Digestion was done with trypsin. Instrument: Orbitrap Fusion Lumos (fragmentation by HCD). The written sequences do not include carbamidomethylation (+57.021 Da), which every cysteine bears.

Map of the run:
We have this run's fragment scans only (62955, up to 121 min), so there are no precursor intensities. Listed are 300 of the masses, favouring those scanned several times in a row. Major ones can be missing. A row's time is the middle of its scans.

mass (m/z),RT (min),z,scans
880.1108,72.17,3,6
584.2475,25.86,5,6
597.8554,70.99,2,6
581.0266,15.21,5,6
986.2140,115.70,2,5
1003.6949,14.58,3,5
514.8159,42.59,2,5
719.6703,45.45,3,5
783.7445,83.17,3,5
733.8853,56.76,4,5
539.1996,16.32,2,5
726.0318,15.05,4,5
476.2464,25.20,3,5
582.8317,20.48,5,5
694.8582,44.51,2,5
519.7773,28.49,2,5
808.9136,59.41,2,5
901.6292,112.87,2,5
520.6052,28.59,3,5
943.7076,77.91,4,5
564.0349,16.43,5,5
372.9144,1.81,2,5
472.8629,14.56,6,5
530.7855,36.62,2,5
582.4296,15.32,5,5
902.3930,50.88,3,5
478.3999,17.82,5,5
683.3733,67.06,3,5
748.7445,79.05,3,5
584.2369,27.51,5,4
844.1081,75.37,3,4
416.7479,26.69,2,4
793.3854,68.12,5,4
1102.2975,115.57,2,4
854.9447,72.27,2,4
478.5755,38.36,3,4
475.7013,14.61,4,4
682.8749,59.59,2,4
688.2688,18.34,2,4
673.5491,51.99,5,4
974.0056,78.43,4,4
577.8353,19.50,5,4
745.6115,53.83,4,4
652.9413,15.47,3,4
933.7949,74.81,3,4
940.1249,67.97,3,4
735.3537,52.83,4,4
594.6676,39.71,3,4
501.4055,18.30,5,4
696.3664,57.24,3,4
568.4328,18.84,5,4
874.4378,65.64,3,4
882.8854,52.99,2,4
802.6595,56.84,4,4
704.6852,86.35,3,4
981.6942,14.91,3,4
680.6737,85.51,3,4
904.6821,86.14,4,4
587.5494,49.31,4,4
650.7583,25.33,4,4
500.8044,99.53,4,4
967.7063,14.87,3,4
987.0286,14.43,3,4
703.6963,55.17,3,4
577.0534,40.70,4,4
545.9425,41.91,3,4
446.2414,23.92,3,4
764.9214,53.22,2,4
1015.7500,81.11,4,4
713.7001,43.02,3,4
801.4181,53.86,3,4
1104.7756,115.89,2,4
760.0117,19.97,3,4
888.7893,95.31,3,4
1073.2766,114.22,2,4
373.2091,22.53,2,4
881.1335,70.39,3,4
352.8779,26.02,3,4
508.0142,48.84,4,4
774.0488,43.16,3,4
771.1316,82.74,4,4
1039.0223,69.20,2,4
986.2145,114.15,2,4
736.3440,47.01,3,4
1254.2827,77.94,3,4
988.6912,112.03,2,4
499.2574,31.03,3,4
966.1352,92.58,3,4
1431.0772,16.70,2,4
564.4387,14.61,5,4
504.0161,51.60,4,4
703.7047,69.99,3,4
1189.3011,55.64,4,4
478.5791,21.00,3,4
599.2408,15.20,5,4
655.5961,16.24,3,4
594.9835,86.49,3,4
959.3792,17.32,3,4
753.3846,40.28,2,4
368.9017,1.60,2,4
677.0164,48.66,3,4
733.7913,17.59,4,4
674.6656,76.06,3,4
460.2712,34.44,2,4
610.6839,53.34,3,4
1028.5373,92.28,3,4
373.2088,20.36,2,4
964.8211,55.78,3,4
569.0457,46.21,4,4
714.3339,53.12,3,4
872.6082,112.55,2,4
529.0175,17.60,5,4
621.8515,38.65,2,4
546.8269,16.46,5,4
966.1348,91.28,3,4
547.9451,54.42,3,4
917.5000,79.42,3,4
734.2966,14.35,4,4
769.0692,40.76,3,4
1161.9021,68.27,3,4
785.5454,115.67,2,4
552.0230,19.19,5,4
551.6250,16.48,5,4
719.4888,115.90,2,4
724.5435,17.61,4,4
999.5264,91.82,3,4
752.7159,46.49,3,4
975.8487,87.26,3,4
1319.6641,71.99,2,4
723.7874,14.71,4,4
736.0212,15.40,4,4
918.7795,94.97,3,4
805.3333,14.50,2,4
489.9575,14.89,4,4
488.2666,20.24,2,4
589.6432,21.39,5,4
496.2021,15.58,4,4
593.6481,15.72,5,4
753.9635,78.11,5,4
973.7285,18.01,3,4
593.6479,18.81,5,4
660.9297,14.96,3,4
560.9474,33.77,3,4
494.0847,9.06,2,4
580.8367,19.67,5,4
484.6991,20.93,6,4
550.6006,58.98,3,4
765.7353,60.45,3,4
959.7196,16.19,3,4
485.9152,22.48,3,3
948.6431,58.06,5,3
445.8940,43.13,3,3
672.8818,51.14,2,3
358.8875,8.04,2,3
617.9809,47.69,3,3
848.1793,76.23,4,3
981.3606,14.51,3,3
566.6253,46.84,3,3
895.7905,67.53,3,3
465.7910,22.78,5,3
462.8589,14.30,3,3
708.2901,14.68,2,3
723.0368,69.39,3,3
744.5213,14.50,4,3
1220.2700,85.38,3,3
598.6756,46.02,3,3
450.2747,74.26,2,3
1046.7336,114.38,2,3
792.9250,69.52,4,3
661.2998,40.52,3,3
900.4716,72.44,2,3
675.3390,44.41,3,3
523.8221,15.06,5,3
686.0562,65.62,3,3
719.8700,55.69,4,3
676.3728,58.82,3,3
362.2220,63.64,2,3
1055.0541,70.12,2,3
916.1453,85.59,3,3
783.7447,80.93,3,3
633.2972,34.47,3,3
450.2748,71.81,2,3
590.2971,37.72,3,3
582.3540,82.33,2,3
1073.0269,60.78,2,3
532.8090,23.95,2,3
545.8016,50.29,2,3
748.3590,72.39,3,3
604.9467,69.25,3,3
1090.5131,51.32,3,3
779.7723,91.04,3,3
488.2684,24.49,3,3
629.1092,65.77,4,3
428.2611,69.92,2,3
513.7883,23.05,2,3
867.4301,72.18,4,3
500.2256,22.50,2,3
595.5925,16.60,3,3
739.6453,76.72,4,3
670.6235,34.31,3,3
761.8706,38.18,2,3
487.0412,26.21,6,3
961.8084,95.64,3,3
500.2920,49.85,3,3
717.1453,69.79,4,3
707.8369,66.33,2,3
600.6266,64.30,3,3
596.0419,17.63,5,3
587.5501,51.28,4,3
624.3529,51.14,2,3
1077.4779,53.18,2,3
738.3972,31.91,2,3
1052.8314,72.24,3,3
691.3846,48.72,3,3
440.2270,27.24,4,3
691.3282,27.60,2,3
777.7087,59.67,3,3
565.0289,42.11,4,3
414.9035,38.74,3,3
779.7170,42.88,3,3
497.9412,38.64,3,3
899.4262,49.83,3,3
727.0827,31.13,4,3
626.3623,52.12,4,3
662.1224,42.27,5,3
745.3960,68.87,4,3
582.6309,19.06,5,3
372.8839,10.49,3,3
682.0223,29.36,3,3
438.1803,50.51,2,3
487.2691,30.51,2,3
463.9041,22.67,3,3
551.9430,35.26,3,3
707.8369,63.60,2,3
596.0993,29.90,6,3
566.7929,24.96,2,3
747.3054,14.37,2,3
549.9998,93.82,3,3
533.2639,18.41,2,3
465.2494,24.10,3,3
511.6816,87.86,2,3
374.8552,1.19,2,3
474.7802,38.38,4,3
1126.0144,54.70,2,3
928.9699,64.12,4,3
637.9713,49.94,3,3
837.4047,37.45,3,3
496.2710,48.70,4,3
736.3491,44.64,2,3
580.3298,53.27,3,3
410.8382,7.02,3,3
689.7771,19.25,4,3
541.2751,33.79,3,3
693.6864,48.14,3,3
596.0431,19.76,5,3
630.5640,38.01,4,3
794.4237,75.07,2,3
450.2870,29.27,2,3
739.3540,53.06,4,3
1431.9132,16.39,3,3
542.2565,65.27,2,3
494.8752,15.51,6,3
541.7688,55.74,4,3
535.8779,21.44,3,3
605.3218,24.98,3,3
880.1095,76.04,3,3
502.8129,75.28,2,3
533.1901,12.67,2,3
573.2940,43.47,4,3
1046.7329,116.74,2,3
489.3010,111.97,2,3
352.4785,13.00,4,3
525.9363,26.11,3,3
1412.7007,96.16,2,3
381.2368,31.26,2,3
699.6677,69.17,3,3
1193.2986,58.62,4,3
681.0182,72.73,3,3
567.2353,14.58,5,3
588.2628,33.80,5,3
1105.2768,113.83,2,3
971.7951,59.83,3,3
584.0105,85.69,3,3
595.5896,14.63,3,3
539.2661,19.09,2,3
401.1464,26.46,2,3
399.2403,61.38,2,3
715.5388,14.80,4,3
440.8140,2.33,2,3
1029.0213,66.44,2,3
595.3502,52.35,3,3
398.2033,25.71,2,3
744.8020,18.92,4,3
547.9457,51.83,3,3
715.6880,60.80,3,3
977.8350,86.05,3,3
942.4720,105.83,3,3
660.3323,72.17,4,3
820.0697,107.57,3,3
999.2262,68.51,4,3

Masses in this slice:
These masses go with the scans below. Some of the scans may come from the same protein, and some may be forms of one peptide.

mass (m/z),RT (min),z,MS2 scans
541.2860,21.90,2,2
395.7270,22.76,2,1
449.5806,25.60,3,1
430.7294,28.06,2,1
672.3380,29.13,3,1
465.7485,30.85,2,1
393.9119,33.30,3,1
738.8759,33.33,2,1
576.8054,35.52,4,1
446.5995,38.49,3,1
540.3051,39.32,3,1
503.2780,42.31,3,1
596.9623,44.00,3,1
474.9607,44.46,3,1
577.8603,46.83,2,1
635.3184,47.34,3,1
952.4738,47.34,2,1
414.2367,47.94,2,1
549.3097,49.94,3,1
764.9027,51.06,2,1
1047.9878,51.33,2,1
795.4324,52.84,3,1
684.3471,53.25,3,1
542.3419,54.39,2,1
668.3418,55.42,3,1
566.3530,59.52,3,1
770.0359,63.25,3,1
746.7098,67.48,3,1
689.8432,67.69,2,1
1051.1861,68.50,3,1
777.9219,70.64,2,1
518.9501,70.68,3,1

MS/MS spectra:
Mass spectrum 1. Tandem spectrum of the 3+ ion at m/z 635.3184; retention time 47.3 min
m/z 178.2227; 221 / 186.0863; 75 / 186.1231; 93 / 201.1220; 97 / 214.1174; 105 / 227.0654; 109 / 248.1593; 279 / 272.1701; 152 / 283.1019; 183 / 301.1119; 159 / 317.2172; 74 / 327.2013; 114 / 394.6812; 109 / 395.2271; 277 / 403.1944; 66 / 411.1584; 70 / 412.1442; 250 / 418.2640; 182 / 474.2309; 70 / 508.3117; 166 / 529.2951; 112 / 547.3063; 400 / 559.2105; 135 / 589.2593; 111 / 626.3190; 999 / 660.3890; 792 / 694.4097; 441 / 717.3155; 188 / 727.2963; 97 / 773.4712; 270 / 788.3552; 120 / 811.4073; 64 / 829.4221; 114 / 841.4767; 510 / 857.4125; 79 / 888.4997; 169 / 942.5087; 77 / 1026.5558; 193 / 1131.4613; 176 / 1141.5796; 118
Proposed peptide: APSFADQAGGNDLLETGIK
ID confidence: very high, 99%
Runners-up: none
Peak identities: 317.2172 y3 | 418.2640 y4 | 547.3063 y5 | 660.3890 y6 | 773.4712 y7 | 888.4997 y8 | 403.1944 b4 | 474.2309 b5 | 589.2593 b6 | 717.3155 b7 | 788.3552 b8 | 1131.4613 b12 | 201.1220 y4-17^2 | 529.2951 y5-18 | 186.0863 int(AGG)

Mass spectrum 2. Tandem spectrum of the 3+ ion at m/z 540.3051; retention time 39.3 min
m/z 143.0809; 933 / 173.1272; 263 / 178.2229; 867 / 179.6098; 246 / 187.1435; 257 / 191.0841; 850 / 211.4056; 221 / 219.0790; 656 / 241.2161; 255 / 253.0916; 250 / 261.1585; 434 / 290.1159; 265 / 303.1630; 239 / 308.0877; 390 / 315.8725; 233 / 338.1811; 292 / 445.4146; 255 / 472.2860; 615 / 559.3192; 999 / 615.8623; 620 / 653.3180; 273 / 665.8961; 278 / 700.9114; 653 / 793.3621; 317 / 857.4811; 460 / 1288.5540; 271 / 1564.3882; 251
Proposed peptide: SMAVIFIEQKPVTR
ID confidence: high, 90%
Runners-up: none
Peak identities: 472.2860 y4 | 857.4811 y7 | 559.3192 y9^2 | 615.8623 y10^2 | 700.9114 y12^2 | 219.0790 b2 | 290.1159 b3 | 179.6098 y3-17^2 | 191.0841 a2 | 261.1585 int(IF)

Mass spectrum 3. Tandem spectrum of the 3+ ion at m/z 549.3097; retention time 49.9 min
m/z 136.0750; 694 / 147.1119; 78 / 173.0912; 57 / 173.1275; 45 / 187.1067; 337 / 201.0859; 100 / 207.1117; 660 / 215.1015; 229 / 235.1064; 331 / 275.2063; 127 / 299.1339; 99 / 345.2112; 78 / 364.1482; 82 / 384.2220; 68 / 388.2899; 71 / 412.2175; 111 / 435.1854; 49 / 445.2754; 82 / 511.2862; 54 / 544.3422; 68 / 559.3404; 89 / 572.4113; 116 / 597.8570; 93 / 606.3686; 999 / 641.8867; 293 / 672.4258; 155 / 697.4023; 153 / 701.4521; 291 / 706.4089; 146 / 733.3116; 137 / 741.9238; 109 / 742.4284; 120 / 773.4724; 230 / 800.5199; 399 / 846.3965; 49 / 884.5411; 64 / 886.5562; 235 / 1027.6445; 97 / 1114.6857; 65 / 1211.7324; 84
Proposed peptide: YAEAPSNIVEALVK(me)K
ID confidence: low, 40%
Runners-up: none of these, low, 60%
Peak identities: 147.1119 y1 | 388.2899 y3 | 572.4113 y5 | 701.4521 y6 | 800.5199 y7 | 1027.6445 y9 | 1114.6857 y10 | 1211.7324 y11 | 606.3686 y11^2 | 641.8867 y12^2 | 706.4089 y13^2 | 741.9238 y14^2 | 235.1064 b2 | 364.1482 b3 | 435.1854 b4 | 733.3116 b7 | 846.3965 b8 | 597.8570 y11-17^2 | 697.4023 y13-18^2 | 207.1117 a2 | 173.0912 int(AE-28) | 201.0859 int(AE) | 299.1339 int(PSN) | 412.2175 int(PSNI) | 511.2862 int(PSNIV) | 136.0750 immonium Y | 742.4284 y14^2 iso1

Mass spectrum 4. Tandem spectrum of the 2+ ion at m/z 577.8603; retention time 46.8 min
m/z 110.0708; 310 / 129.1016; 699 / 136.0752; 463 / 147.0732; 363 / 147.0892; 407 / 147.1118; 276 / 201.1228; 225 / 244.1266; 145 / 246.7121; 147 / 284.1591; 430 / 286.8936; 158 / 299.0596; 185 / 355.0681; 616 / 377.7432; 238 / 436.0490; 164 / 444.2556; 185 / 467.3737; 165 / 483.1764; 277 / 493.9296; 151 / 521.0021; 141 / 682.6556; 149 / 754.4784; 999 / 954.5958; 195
Proposed peptide: LSTVPNIIGIK
ID confidence: moderate, 80%
Runners-up: none of these, very low, 20%
Peak identities: 147.1118 y1 | 754.4784 y7 | 377.7432 y7^2 | 954.5958 y9 | 201.1228 b2 | 129.1016 y1-18 | 284.1591 b3-18

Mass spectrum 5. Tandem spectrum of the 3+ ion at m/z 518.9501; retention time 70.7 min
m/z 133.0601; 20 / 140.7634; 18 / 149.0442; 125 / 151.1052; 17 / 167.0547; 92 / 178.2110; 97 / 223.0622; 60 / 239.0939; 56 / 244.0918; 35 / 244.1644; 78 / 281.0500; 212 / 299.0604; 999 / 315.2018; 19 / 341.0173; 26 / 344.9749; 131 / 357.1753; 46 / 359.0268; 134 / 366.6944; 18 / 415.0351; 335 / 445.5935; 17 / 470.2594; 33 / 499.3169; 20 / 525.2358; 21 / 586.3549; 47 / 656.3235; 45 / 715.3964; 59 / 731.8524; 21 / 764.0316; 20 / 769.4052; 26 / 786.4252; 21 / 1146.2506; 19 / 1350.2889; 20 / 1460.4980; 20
Proposed peptide: DQLIADIAESIAAPK
ID confidence: high, 90%
Runners-up: none
Peak identities: 244.1644 y2 | 315.2018 y3 | 499.3169 y5 | 586.3549 y6 | 715.3964 y7 | 786.4252 y8 | 244.0918 b2 | 357.1753 b3 | 470.2594 b4 | 656.3235 b6 | 769.4052 b7

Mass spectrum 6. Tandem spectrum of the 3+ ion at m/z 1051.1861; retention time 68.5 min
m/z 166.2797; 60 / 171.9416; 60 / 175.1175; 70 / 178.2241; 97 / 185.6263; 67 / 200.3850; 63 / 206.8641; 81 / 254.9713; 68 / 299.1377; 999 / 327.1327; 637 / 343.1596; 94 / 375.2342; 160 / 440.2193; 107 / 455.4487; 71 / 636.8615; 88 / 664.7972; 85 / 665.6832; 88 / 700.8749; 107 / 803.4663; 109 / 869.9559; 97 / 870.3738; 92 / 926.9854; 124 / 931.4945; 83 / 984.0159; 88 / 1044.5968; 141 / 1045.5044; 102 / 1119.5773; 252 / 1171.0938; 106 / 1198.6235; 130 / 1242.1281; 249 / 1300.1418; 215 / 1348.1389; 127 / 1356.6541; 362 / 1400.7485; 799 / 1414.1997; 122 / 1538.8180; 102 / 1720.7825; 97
Proposed peptide: YYINDSGTGNTLDLSHPCVLQLVTDSLR
ID confidence: high, 90%
Runners-up: none
Peak identities: 175.1175 y1 | 375.2342 y3 | 803.4663 y7 | 1044.5968 y9 | 1400.7485 y12 | 700.8749 y12^2 | 926.9854 y16^2 | 1119.5773 y20^2 | 1198.6235 y22^2 | 1242.1281 y23^2 | 1356.6541 y25^2 | 327.1327 b2 | 440.2193 b3 | 1348.1389 y25-17^2 | 299.1377 a2 | 1045.5044 parent-17^3 | 343.1596 int(IND)

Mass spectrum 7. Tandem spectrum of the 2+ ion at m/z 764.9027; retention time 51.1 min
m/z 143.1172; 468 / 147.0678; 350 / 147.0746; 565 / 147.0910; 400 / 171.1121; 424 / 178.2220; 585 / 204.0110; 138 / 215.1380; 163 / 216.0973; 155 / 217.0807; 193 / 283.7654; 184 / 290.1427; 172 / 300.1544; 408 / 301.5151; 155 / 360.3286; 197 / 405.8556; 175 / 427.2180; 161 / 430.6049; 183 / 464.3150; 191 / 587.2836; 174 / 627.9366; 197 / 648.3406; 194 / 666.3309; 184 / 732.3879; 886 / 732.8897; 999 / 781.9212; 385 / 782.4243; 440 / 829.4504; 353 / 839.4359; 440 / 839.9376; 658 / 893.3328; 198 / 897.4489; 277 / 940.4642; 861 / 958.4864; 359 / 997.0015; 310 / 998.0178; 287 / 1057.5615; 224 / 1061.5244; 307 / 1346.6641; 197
Proposed peptide: TDALAVEGLNAALDR
ID confidence: high, 90%
Runners-up: none
Peak identities: 290.1427 y2 | 829.4504 y8 | 958.4864 y9 | 1057.5615 y10 | 217.0807 b2 | 940.4642 y9-18 | 648.3406 y13-17^2

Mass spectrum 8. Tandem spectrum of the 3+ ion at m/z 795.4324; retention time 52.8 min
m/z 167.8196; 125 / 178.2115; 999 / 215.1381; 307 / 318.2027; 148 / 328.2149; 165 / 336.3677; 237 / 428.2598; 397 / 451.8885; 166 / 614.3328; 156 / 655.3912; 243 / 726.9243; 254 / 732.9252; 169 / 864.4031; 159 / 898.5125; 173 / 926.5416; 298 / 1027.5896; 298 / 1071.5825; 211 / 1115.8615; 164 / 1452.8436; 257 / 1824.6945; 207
Proposed peptide: EISMQELTPTKVTGTLNIPVGR
ID confidence: high, 90%
Runners-up: none
Peak identities: 428.2598 y4 | 655.3912 y6 | 926.5416 y9 | 1027.5896 y10 | 1452.8436 y14 | 726.9243 y14^2 | 898.5125 y17^2 | 1071.5825 y20^2 | 215.1381 a2

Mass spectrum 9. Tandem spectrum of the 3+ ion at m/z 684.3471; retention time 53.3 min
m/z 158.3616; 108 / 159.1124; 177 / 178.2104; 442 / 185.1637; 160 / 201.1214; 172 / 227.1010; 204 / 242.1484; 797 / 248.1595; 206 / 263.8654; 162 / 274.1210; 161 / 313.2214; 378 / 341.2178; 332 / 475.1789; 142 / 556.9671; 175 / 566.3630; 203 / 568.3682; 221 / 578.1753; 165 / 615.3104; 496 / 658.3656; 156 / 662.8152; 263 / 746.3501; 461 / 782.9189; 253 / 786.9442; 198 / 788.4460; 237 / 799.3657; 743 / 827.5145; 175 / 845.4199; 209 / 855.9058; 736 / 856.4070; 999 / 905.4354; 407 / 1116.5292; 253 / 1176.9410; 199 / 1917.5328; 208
Proposed peptide: AGLVIGTDHAAEAVM(ox)GFFTK
ID confidence: high, 90%
Runners-up: none
Peak identities: 248.1595 y2 | 746.3501 y6 | 845.4199 y7 | 1116.5292 y10 | 662.8152 y12^2 | 799.3657 y15^2 | 855.9058 y16^2 | 905.4354 y17^2 | 242.1484 b3 | 341.2178 b4 | 313.2214 a4 | 856.4070 y16^2 iso1

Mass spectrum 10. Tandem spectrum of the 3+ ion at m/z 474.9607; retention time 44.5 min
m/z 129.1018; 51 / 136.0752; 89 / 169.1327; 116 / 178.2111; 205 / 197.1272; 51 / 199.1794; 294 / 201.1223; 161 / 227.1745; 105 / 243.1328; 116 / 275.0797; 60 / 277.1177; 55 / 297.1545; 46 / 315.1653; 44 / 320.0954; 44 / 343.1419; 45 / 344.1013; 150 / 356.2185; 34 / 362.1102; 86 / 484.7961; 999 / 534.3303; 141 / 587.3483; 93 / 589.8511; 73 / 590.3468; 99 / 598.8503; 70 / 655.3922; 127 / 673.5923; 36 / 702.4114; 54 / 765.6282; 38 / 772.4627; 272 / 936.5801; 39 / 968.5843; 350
Proposed peptide: ILEVPVGKELLGR
ID confidence: very high, 99%
Runners-up: none
Peak identities: 587.3483 y5 | 772.4627 y7 | 968.5843 y9 | 484.7961 y9^2 | 534.3303 y10^2 | 598.8503 y11^2 | 655.3922 y12^2 | 227.1745 b2 | 356.2185 b3 | 589.8511 y11-18^2 | 199.1794 a2 | 169.1327 int(VP-28) | 197.1272 int(VP) | 243.1328 int(LE) | 297.1545 int(GKE-18) | 315.1653 int(GKE)

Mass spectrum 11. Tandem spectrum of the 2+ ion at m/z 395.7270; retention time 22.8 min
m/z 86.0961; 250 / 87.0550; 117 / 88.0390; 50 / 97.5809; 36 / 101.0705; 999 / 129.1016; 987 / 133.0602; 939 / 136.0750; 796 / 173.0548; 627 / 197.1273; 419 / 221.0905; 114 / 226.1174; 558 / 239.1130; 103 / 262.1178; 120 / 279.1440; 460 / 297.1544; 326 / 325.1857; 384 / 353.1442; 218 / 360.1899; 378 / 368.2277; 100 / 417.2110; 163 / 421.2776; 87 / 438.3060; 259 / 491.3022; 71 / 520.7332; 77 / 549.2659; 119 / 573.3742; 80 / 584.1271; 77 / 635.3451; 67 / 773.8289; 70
Proposed peptide: KLPVYGN
ID confidence: low, 40%
Runners-up: none of these, low, 60%
Peak identities: 133.0602 y1 | 353.1442 y3 | 549.2659 y5 | 438.3060 b4 | 173.0548 y2-17 | 421.2776 b4-17 | 360.1899 int(PVY) | 417.2110 int(PVYG) | 86.0961 immonium L/I | 87.0550 immonium N | 136.0750 immonium Y

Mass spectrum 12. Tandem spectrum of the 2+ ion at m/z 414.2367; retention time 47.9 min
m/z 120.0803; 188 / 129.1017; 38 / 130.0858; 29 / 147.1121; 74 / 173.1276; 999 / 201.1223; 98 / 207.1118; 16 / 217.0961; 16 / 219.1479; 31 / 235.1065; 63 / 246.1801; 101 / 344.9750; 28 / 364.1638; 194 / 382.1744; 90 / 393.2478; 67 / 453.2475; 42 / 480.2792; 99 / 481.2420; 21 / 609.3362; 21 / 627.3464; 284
Proposed peptide: SLFSFVK
ID confidence: very high, 99%
Runners-up: none
Peak identities: 147.1121 y1 | 246.1801 y2 | 393.2478 y3 | 480.2792 y4 | 627.3464 y5 | 201.1223 b2 | 129.1017 y1-18 | 130.0858 y1-17 | 609.3362 y5-18 | 173.1276 a2 | 207.1118 int(FS-28) | 217.0961 int(FS-18) | 235.1065 int(FS) | 364.1638 int(FSF-18) | 382.1744 int(FSF) | 481.2420 int(FSFV) | 120.0803 immonium F

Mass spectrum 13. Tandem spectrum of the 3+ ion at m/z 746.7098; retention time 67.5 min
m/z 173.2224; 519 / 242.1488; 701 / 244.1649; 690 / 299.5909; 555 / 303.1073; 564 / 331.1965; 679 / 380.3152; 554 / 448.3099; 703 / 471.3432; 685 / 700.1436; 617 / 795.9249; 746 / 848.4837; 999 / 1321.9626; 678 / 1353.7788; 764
Proposed peptide: FAMSSFKDESFILQYLSPK
ID confidence: low, 60%
Runners-up: none of these, low, 40%
Peak identities: 244.1649 y2 | 331.1965 y3 | 848.4837 y7

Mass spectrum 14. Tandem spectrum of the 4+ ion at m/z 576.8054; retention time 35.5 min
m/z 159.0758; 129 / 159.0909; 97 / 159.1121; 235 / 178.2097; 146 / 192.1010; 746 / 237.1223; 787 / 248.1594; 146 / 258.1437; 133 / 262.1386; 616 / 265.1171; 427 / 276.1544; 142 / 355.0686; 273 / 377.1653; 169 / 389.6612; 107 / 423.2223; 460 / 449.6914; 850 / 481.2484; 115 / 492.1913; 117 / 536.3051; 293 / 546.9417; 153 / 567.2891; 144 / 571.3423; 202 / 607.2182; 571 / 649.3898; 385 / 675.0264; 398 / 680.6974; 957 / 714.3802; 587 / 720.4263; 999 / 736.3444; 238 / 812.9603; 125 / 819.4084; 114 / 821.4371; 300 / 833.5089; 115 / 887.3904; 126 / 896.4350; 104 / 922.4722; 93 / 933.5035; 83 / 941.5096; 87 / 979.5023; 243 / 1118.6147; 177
Proposed peptide: YTGTEQQHLKGNNIALIFEK
ID confidence: very high, 99%
Runners-up: none
Peak identities: 276.1544 y2 | 423.2223 y3 | 536.3051 y4 | 649.3898 y5 | 720.4263 y6 | 833.5089 y7 | 1118.6147 y10 | 812.9603 y14^2 | 680.6974 y18^3 | 714.3802 y19^3 | 265.1171 b2 | 736.3444 b13^2 | 258.1437 y2-18 | 819.4084 b15-18^2 | 237.1223 a2 | 159.0758 int(TG)

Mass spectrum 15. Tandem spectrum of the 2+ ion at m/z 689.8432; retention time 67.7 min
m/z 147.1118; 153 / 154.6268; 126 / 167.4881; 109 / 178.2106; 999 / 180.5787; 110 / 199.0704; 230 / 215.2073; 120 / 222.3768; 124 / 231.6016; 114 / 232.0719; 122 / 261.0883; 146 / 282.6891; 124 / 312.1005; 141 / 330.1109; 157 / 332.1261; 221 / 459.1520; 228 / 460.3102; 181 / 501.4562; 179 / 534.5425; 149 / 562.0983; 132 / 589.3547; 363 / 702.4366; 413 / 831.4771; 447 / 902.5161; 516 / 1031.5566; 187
Proposed peptide: ESMEAEIESLLK
ID confidence: very high, 99%
Runners-up: none
Peak identities: 147.1118 y1 | 460.3102 y4 | 589.3547 y5 | 702.4366 y6 | 831.4771 y7 | 902.5161 y8 | 1031.5566 y9 | 199.0704 b2-18 | 330.1109 b3-18 | 459.1520 b4-18 | 261.0883 int(ME) | 332.1261 int(MEA)

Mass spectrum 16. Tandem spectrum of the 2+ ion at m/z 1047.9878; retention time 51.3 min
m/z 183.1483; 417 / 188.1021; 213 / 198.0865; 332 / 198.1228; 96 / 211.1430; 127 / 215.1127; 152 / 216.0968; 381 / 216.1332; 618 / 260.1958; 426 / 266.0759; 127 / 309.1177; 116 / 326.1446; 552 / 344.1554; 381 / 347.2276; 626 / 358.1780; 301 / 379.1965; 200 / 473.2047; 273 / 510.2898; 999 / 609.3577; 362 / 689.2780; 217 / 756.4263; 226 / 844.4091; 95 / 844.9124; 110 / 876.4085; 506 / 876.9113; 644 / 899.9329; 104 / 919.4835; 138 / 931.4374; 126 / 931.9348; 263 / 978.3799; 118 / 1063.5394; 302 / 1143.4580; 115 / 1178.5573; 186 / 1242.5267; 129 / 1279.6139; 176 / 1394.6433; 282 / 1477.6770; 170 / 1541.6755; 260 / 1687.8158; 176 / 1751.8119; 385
Proposed peptide: unassigned

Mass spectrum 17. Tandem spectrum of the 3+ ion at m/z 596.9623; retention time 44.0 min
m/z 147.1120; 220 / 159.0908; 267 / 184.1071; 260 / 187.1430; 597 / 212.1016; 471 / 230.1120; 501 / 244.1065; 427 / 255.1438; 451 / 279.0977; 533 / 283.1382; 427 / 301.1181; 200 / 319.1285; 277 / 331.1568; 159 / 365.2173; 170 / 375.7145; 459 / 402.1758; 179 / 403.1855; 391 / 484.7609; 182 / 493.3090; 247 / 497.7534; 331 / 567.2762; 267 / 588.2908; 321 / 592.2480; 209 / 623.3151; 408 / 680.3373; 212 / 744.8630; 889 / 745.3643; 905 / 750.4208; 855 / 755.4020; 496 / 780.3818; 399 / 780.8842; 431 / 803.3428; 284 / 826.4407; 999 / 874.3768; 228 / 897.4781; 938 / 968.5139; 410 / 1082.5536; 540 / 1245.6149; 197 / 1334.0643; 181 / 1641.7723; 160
Proposed peptide: AGTAGWYNAAAFDKFAK
ID confidence: very high, 99%
Runners-up: none
Peak identities: 147.1120 y1 | 365.2173 y3 | 493.3090 y4 | 755.4020 y6 | 826.4407 y7 | 897.4781 y8 | 968.5139 y9 | 484.7609 y9^2 | 1082.5536 y10 | 1245.6149 y11 | 623.3151 y11^2 | 744.8630 y13^2 | 780.3818 y14^2 | 230.1120 b3 | 212.1016 b3-18 | 283.1382 b4-18 | 803.3428 b8-18 | 874.3768 b9-18 | 244.1065 int(GW) | 159.0908 immonium W | 745.3643 y13^2 iso1 | 780.8842 y14^2 iso1

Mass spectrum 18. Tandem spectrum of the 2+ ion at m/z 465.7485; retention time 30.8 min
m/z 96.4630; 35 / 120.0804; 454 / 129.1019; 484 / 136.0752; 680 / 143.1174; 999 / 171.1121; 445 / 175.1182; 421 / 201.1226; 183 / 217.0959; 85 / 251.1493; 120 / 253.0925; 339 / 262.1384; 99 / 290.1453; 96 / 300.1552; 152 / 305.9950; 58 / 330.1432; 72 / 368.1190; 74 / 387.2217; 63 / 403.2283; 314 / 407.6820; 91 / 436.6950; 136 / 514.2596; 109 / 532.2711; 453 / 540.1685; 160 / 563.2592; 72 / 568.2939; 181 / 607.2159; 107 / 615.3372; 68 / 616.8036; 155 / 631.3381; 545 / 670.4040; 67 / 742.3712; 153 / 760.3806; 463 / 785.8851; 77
Proposed peptide: GLEVEIDR
ID confidence: very high, 99%
Runners-up: none
Peak identities: 175.1182 y1 | 290.1453 y2 | 403.2283 y3 | 532.2711 y4 | 631.3381 y5 | 760.3806 y6 | 171.1121 b2 | 300.1552 b3 | 514.2596 y4-18 | 742.3712 y6-18 | 143.1174 a2

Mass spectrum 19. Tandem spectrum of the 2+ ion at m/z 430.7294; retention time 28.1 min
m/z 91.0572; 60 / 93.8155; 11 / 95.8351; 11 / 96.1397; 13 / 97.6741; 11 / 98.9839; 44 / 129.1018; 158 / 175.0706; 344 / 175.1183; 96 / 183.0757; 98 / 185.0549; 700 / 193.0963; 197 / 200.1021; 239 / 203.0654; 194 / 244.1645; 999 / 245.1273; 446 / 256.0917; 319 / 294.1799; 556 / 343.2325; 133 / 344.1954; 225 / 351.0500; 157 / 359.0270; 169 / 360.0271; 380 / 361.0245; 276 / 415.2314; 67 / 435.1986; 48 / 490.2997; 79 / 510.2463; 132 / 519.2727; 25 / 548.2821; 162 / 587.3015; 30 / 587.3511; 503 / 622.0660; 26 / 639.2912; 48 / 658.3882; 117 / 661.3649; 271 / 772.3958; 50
Proposed peptide: DSAPFVPK
ID confidence: very high, 99%
Runners-up: none
Peak identities: 244.1645 y2 | 343.2325 y3 | 490.2997 y4 | 587.3511 y5 | 294.1799 y5^2 | 658.3882 y6 | 203.0654 b2 | 129.1018 y1-18 | 185.0549 b2-18 | 256.0917 b3-18 | 175.0706 a2 | 245.1273 int(PF) | 344.1954 int(PFV) | 415.2314 int(APFV)

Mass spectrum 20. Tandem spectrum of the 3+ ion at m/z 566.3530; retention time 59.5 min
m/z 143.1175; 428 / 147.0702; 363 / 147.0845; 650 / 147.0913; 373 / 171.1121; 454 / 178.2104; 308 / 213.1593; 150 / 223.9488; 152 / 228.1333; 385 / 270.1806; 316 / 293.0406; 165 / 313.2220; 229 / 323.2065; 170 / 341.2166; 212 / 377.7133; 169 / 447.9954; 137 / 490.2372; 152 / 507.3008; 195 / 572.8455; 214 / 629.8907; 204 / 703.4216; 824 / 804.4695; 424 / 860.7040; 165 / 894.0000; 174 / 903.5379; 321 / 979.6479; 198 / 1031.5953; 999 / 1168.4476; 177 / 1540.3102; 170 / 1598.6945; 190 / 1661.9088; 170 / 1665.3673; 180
Proposed peptide: VAGLVLLGAVTPVFGKR
ID confidence: very high, 99%
Runners-up: none
Peak identities: 507.3008 y4 | 703.4216 y6 | 804.4695 y7 | 903.5379 y8 | 1031.5953 y10 | 572.8455 y11^2 | 171.1121 b2 | 228.1333 b3 | 341.2166 b4 | 323.2065 b4-18 | 143.1175 a2 | 313.2220 a4 | 213.1593 int(LV) | 270.1806 int(GLV)

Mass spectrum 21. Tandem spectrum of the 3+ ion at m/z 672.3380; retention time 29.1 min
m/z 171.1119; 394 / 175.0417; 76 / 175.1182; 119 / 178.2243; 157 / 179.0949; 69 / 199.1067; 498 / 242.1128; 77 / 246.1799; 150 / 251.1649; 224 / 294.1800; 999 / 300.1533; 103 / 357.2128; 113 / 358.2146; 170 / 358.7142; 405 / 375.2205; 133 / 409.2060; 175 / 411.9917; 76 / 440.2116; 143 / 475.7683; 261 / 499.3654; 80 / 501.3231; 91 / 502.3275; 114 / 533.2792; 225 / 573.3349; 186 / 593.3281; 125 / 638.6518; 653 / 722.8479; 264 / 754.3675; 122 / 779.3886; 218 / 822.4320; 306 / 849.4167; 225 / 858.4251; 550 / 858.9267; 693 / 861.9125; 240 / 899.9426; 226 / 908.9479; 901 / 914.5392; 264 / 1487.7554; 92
Proposed peptide: TPTGELSFDDKGDLKDFK via the M+2 peak
ID confidence: high, 90%
Runners-up: none
Peak identities: 294.1800 y2 | 409.2060 y3 | 822.4320 y7 | 475.7683 y8^2 | 533.2792 y9^2 | 199.1067 b2 | 300.1533 b3 | 171.1119 a2 | 357.2128 int(DLK)

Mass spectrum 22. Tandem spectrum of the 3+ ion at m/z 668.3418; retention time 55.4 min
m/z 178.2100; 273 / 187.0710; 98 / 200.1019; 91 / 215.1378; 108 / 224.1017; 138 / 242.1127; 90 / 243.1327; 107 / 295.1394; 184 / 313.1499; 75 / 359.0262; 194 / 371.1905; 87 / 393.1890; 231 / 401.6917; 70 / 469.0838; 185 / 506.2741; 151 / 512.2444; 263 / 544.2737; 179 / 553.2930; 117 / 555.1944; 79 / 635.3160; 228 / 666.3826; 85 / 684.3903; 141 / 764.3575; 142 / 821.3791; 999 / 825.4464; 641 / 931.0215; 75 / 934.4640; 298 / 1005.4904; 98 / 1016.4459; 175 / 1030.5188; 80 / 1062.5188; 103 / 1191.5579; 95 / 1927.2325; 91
Proposed peptide: unknown

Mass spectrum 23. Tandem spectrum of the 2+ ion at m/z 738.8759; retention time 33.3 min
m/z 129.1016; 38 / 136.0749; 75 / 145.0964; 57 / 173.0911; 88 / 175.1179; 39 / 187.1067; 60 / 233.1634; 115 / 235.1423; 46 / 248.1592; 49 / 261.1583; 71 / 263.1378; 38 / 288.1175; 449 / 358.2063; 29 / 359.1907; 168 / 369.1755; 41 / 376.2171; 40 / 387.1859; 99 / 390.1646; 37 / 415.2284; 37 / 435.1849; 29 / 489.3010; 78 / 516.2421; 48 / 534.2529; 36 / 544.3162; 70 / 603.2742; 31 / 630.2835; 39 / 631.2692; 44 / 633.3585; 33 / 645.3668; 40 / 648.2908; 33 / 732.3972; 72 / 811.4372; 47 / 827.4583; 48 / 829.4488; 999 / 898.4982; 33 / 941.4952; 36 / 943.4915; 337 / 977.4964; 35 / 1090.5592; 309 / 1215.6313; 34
Proposed peptide: TADVFNPSTGQAVR(me)
ID confidence: very low, 35%
Runners-up: none of these, moderate, 65%
Peak identities: 544.3162 y5 | 645.3668 y6 | 732.3972 y7 | 829.4488 y8 | 415.2284 y8^2 | 943.4915 y9 | 1090.5592 y10 | 173.0911 b2 | 288.1175 b3 | 387.1859 b4 | 534.2529 b5 | 648.2908 b6 | 811.4372 y8-18 | 369.1755 b4-18 | 516.2421 b5-18 | 630.2835 b6-18 | 631.2692 b6-17 | 145.0964 a2 | 359.1907 a4

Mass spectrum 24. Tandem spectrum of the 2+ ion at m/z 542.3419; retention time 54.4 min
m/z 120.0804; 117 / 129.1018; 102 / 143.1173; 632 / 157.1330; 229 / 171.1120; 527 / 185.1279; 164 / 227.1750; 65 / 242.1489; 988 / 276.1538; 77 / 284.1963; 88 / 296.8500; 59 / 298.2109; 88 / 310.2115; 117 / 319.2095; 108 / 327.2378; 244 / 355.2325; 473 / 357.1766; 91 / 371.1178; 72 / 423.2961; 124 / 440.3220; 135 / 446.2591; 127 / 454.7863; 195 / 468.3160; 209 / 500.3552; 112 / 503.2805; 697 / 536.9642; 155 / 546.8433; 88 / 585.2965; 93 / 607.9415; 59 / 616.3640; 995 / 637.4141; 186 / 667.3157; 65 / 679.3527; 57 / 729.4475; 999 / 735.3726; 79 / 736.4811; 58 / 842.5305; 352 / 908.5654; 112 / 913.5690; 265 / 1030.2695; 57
Proposed peptide: QLLIEGVIAK
ID confidence: high, 90%
Runners-up: none
Peak identities: 616.3640 y6 | 729.4475 y7 | 842.5305 y8 | 242.1489 b2 | 355.2325 b3 | 468.3160 b4 | 129.1018 y1-18 | 327.2378 a3 | 440.3220 a4 | 157.1330 int(IA-28) | 185.1279 int(IA) | 227.1750 int(LL) | 284.1963 int(VIA)

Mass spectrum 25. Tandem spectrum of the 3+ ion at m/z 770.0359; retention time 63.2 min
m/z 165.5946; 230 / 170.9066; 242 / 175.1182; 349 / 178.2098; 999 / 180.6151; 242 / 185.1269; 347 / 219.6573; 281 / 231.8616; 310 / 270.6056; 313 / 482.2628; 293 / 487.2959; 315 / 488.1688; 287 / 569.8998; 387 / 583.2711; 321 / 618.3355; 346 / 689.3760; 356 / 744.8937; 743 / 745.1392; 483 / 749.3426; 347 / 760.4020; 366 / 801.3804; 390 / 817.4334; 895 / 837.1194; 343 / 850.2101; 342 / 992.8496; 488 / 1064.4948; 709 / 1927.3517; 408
Proposed peptide: LMQEEGILCGISCGAAMAAAVR
ID confidence: high, 90%
Runners-up: none
Peak identities: 175.1182 y1 | 487.2959 y5 | 618.3355 y6 | 689.3760 y7 | 760.4020 y8 | 817.4334 y9 | 1064.4948 y11 | 801.3804 b7

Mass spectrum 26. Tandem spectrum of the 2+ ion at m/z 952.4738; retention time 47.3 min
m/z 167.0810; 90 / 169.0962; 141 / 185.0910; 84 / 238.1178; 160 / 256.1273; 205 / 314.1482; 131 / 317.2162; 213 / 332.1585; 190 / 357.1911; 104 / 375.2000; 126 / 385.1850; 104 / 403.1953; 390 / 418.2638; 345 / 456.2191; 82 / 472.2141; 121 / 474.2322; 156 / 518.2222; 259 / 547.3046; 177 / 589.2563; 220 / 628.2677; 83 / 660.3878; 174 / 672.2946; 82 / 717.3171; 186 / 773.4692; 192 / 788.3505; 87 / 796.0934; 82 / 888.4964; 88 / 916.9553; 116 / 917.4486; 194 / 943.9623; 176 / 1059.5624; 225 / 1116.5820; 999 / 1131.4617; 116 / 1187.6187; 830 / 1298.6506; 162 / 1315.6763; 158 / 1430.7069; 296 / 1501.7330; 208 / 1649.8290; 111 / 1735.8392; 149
The same neutral mass as scan 1, in a different charge state and at about the same time. Shared peaks include that scan's b8, b12, y3, y4, y5, y6, y7 and y8.
Proposed peptide: APSFADQAGGNDLLETGIK
ID confidence: very high, 99%
Runners-up: none
Peak identities: 317.2162 y3 | 418.2638 y4 | 547.3046 y5 | 660.3878 y6 | 773.4692 y7 | 888.4964 y8 | 1059.5624 y10 | 1116.5820 y11 | 1187.6187 y12 | 1315.6763 y13 | 1430.7069 y14 | 1501.7330 y15 | 1735.8392 y17 | 916.9553 y18^2 | 169.0962 b2 | 256.1273 b3 | 403.1953 b4 | 474.2322 b5 | 589.2563 b6 | 717.3171 b7 | 788.3505 b8 | 1131.4617 b12 | 1298.6506 y13-17 | 238.1178 b3-18 | 385.1850 b4-18 | 456.2191 b5-18 | 375.2000 a4 | 943.9623 parent-17^2 | 167.0810 int(PS-18) | 185.0910 int(PS) | 314.1482 int(PSF-18) | 332.1585 int(PSF) | 518.2222 int(PSFAD)

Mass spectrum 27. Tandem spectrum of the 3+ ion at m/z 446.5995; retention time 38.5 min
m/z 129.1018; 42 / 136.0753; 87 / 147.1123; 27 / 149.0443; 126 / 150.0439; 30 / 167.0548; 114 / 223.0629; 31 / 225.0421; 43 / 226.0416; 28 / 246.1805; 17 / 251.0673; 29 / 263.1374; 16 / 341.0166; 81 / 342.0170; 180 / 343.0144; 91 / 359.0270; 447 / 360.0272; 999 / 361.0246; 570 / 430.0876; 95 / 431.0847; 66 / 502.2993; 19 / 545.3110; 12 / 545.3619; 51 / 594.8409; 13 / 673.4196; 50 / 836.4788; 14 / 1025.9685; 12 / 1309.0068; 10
Proposed peptide: YKLPYGAVISVK
ID confidence: high, 90%
Runners-up: none
Peak identities: 147.1123 y1 | 246.1805 y2 | 545.3619 y5 | 673.4196 y7 | 836.4788 y8 | 502.2993 b4 | 129.1018 y1-18 | 136.0753 immonium Y

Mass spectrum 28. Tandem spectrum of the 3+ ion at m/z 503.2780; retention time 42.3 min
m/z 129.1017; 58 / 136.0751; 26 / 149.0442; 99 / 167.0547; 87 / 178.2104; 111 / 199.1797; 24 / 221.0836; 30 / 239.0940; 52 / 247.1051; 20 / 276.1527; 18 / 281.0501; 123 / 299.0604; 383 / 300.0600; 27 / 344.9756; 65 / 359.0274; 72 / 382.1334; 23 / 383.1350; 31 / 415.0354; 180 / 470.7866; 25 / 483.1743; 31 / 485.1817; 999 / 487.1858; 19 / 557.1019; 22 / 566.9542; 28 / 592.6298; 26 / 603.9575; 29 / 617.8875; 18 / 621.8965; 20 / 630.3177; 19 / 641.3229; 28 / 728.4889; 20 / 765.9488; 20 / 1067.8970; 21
Proposed peptide: unassigned

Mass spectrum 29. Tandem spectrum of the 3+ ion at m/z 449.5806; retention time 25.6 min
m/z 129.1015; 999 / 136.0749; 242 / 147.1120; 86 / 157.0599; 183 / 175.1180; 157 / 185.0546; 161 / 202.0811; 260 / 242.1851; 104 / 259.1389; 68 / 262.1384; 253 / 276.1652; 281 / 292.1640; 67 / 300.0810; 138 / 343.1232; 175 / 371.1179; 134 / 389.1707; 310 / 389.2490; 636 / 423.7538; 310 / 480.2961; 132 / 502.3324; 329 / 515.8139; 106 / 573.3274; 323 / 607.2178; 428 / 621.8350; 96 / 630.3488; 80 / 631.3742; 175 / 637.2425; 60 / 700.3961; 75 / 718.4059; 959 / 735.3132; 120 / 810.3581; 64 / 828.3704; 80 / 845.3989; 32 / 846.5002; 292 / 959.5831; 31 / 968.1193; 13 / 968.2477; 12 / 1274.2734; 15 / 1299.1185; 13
Proposed peptide: SNDALKTEVLTR
ID confidence: very high, 99%
Runners-up: none
Peak identities: 175.1180 y1 | 276.1652 y2 | 389.2490 y3 | 718.4059 y6 | 846.5002 y7 | 423.7538 y7^2 | 959.5831 y8 | 480.2961 y8^2 | 515.8139 y9^2 | 573.3274 y10^2 | 630.3488 y11^2 | 202.0811 b2 | 259.1389 y2-17 | 700.3961 y6-18 | 621.8350 y11-17^2 | 185.0546 b2-17 | 300.0810 b3-17 | 371.1179 b4-17 | 242.1851 int(LK)

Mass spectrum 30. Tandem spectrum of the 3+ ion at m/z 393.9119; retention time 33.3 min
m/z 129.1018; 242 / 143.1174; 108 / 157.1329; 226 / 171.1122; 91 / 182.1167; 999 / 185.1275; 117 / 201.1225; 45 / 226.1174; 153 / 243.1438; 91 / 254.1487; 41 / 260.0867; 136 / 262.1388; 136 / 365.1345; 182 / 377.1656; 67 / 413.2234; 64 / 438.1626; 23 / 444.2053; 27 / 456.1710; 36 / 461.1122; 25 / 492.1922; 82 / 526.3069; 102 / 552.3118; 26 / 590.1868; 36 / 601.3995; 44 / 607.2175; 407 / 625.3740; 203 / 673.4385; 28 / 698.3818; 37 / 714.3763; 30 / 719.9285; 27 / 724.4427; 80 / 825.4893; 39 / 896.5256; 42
Proposed peptide: VALATVVLHTR
ID confidence: very high, 99%
Runners-up: none
Peak identities: 413.2234 y3 | 526.3069 y4 | 625.3740 y5 | 724.4427 y6 | 825.4893 y7 | 896.5256 y8 | 171.1122 b2 | 143.1174 a2

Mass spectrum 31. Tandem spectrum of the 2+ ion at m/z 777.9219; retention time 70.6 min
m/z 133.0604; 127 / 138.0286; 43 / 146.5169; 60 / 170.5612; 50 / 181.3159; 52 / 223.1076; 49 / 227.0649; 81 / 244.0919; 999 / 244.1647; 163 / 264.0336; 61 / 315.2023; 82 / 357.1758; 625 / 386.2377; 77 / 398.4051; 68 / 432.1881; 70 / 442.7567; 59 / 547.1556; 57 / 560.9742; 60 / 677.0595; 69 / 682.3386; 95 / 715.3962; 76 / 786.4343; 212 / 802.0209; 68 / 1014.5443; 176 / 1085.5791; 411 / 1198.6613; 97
The same neutral mass as scan 5, at another charge and at about the same time. Shared peaks include scan 5's b2, b3, y2, y3, y7 and y8.
Proposed peptide: DQLIADIAESIAAPK
ID confidence: very high, 99%
Runners-up: none
Peak identities: 244.1647 y2 | 315.2023 y3 | 386.2377 y4 | 715.3962 y7 | 786.4343 y8 | 1014.5443 y10 | 1085.5791 y11 | 1198.6613 y12 | 244.0919 b2 | 357.1758 b3 | 227.0649 b2-17

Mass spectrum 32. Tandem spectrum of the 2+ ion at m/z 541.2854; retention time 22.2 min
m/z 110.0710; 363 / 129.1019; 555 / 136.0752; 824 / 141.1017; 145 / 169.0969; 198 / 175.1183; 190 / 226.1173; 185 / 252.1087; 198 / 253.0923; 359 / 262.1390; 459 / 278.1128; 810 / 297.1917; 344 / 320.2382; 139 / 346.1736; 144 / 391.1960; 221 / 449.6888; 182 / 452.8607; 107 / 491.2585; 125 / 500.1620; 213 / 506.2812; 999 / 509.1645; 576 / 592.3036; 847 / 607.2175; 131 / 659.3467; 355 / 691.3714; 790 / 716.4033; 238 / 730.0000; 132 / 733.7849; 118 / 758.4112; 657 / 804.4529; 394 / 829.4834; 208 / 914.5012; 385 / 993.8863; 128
Proposed peptide: YNLVTSQTR
ID confidence: very high, 99%
Runners-up: none
Peak identities: 175.1183 y1 | 491.2585 y4 | 592.3036 y5 | 691.3714 y6 | 804.4529 y7 | 278.1128 b2 | 391.1960 b3 | 136.0752 immonium Y

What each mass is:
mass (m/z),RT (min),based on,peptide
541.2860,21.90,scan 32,YNLVTSQTR
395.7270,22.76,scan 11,KLPVYGN (only a guess)
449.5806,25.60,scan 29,SNDALKTEVLTR
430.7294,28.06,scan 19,DSAPFVPK
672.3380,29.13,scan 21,TPTGELSFDDKGDLKDFK via the M+2 peak
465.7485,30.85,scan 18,GLEVEIDR
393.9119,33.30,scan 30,VALATVVLHTR
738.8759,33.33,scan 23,TADVFNPSTGQAVR(me) (only a guess)
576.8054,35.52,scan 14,YTGTEQQHLKGNNIALIFEK
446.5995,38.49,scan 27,YKLPYGAVISVK
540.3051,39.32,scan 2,SMAVIFIEQKPVTR
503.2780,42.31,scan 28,unknown
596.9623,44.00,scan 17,AGTAGWYNAAAFDKFAK
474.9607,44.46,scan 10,ILEVPVGKELLGR
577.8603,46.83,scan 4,LSTVPNIIGIK (uncertain)
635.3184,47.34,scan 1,APSFADQAGGNDLLETGIK
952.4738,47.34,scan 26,APSFADQAGGNDLLETGIK
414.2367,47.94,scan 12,SLFSFVK
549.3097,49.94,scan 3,YAEAPSNIVEALVK(me)K (only a guess)
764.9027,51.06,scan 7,TDALAVEGLNAALDR
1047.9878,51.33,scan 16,unknown
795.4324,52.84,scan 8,EISMQELTPTKVTGTLNIPVGR
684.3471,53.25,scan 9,AGLVIGTDHAAEAVM(ox)GFFTK
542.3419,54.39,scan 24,QLLIEGVIAK
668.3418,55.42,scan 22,unknown
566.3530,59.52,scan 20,VAGLVLLGAVTPVFGKR
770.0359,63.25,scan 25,LMQEEGILCGISCGAAMAAAVR
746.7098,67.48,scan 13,FAMSSFKDESFILQYLSPK (uncertain)
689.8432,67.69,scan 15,ESMEAEIESLLK
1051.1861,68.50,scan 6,YYINDSGTGNTLDLSHPCVLQLVTDSLR
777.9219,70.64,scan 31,DQLIADIAESIAAPK
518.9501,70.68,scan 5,DQLIADIAESIAAPK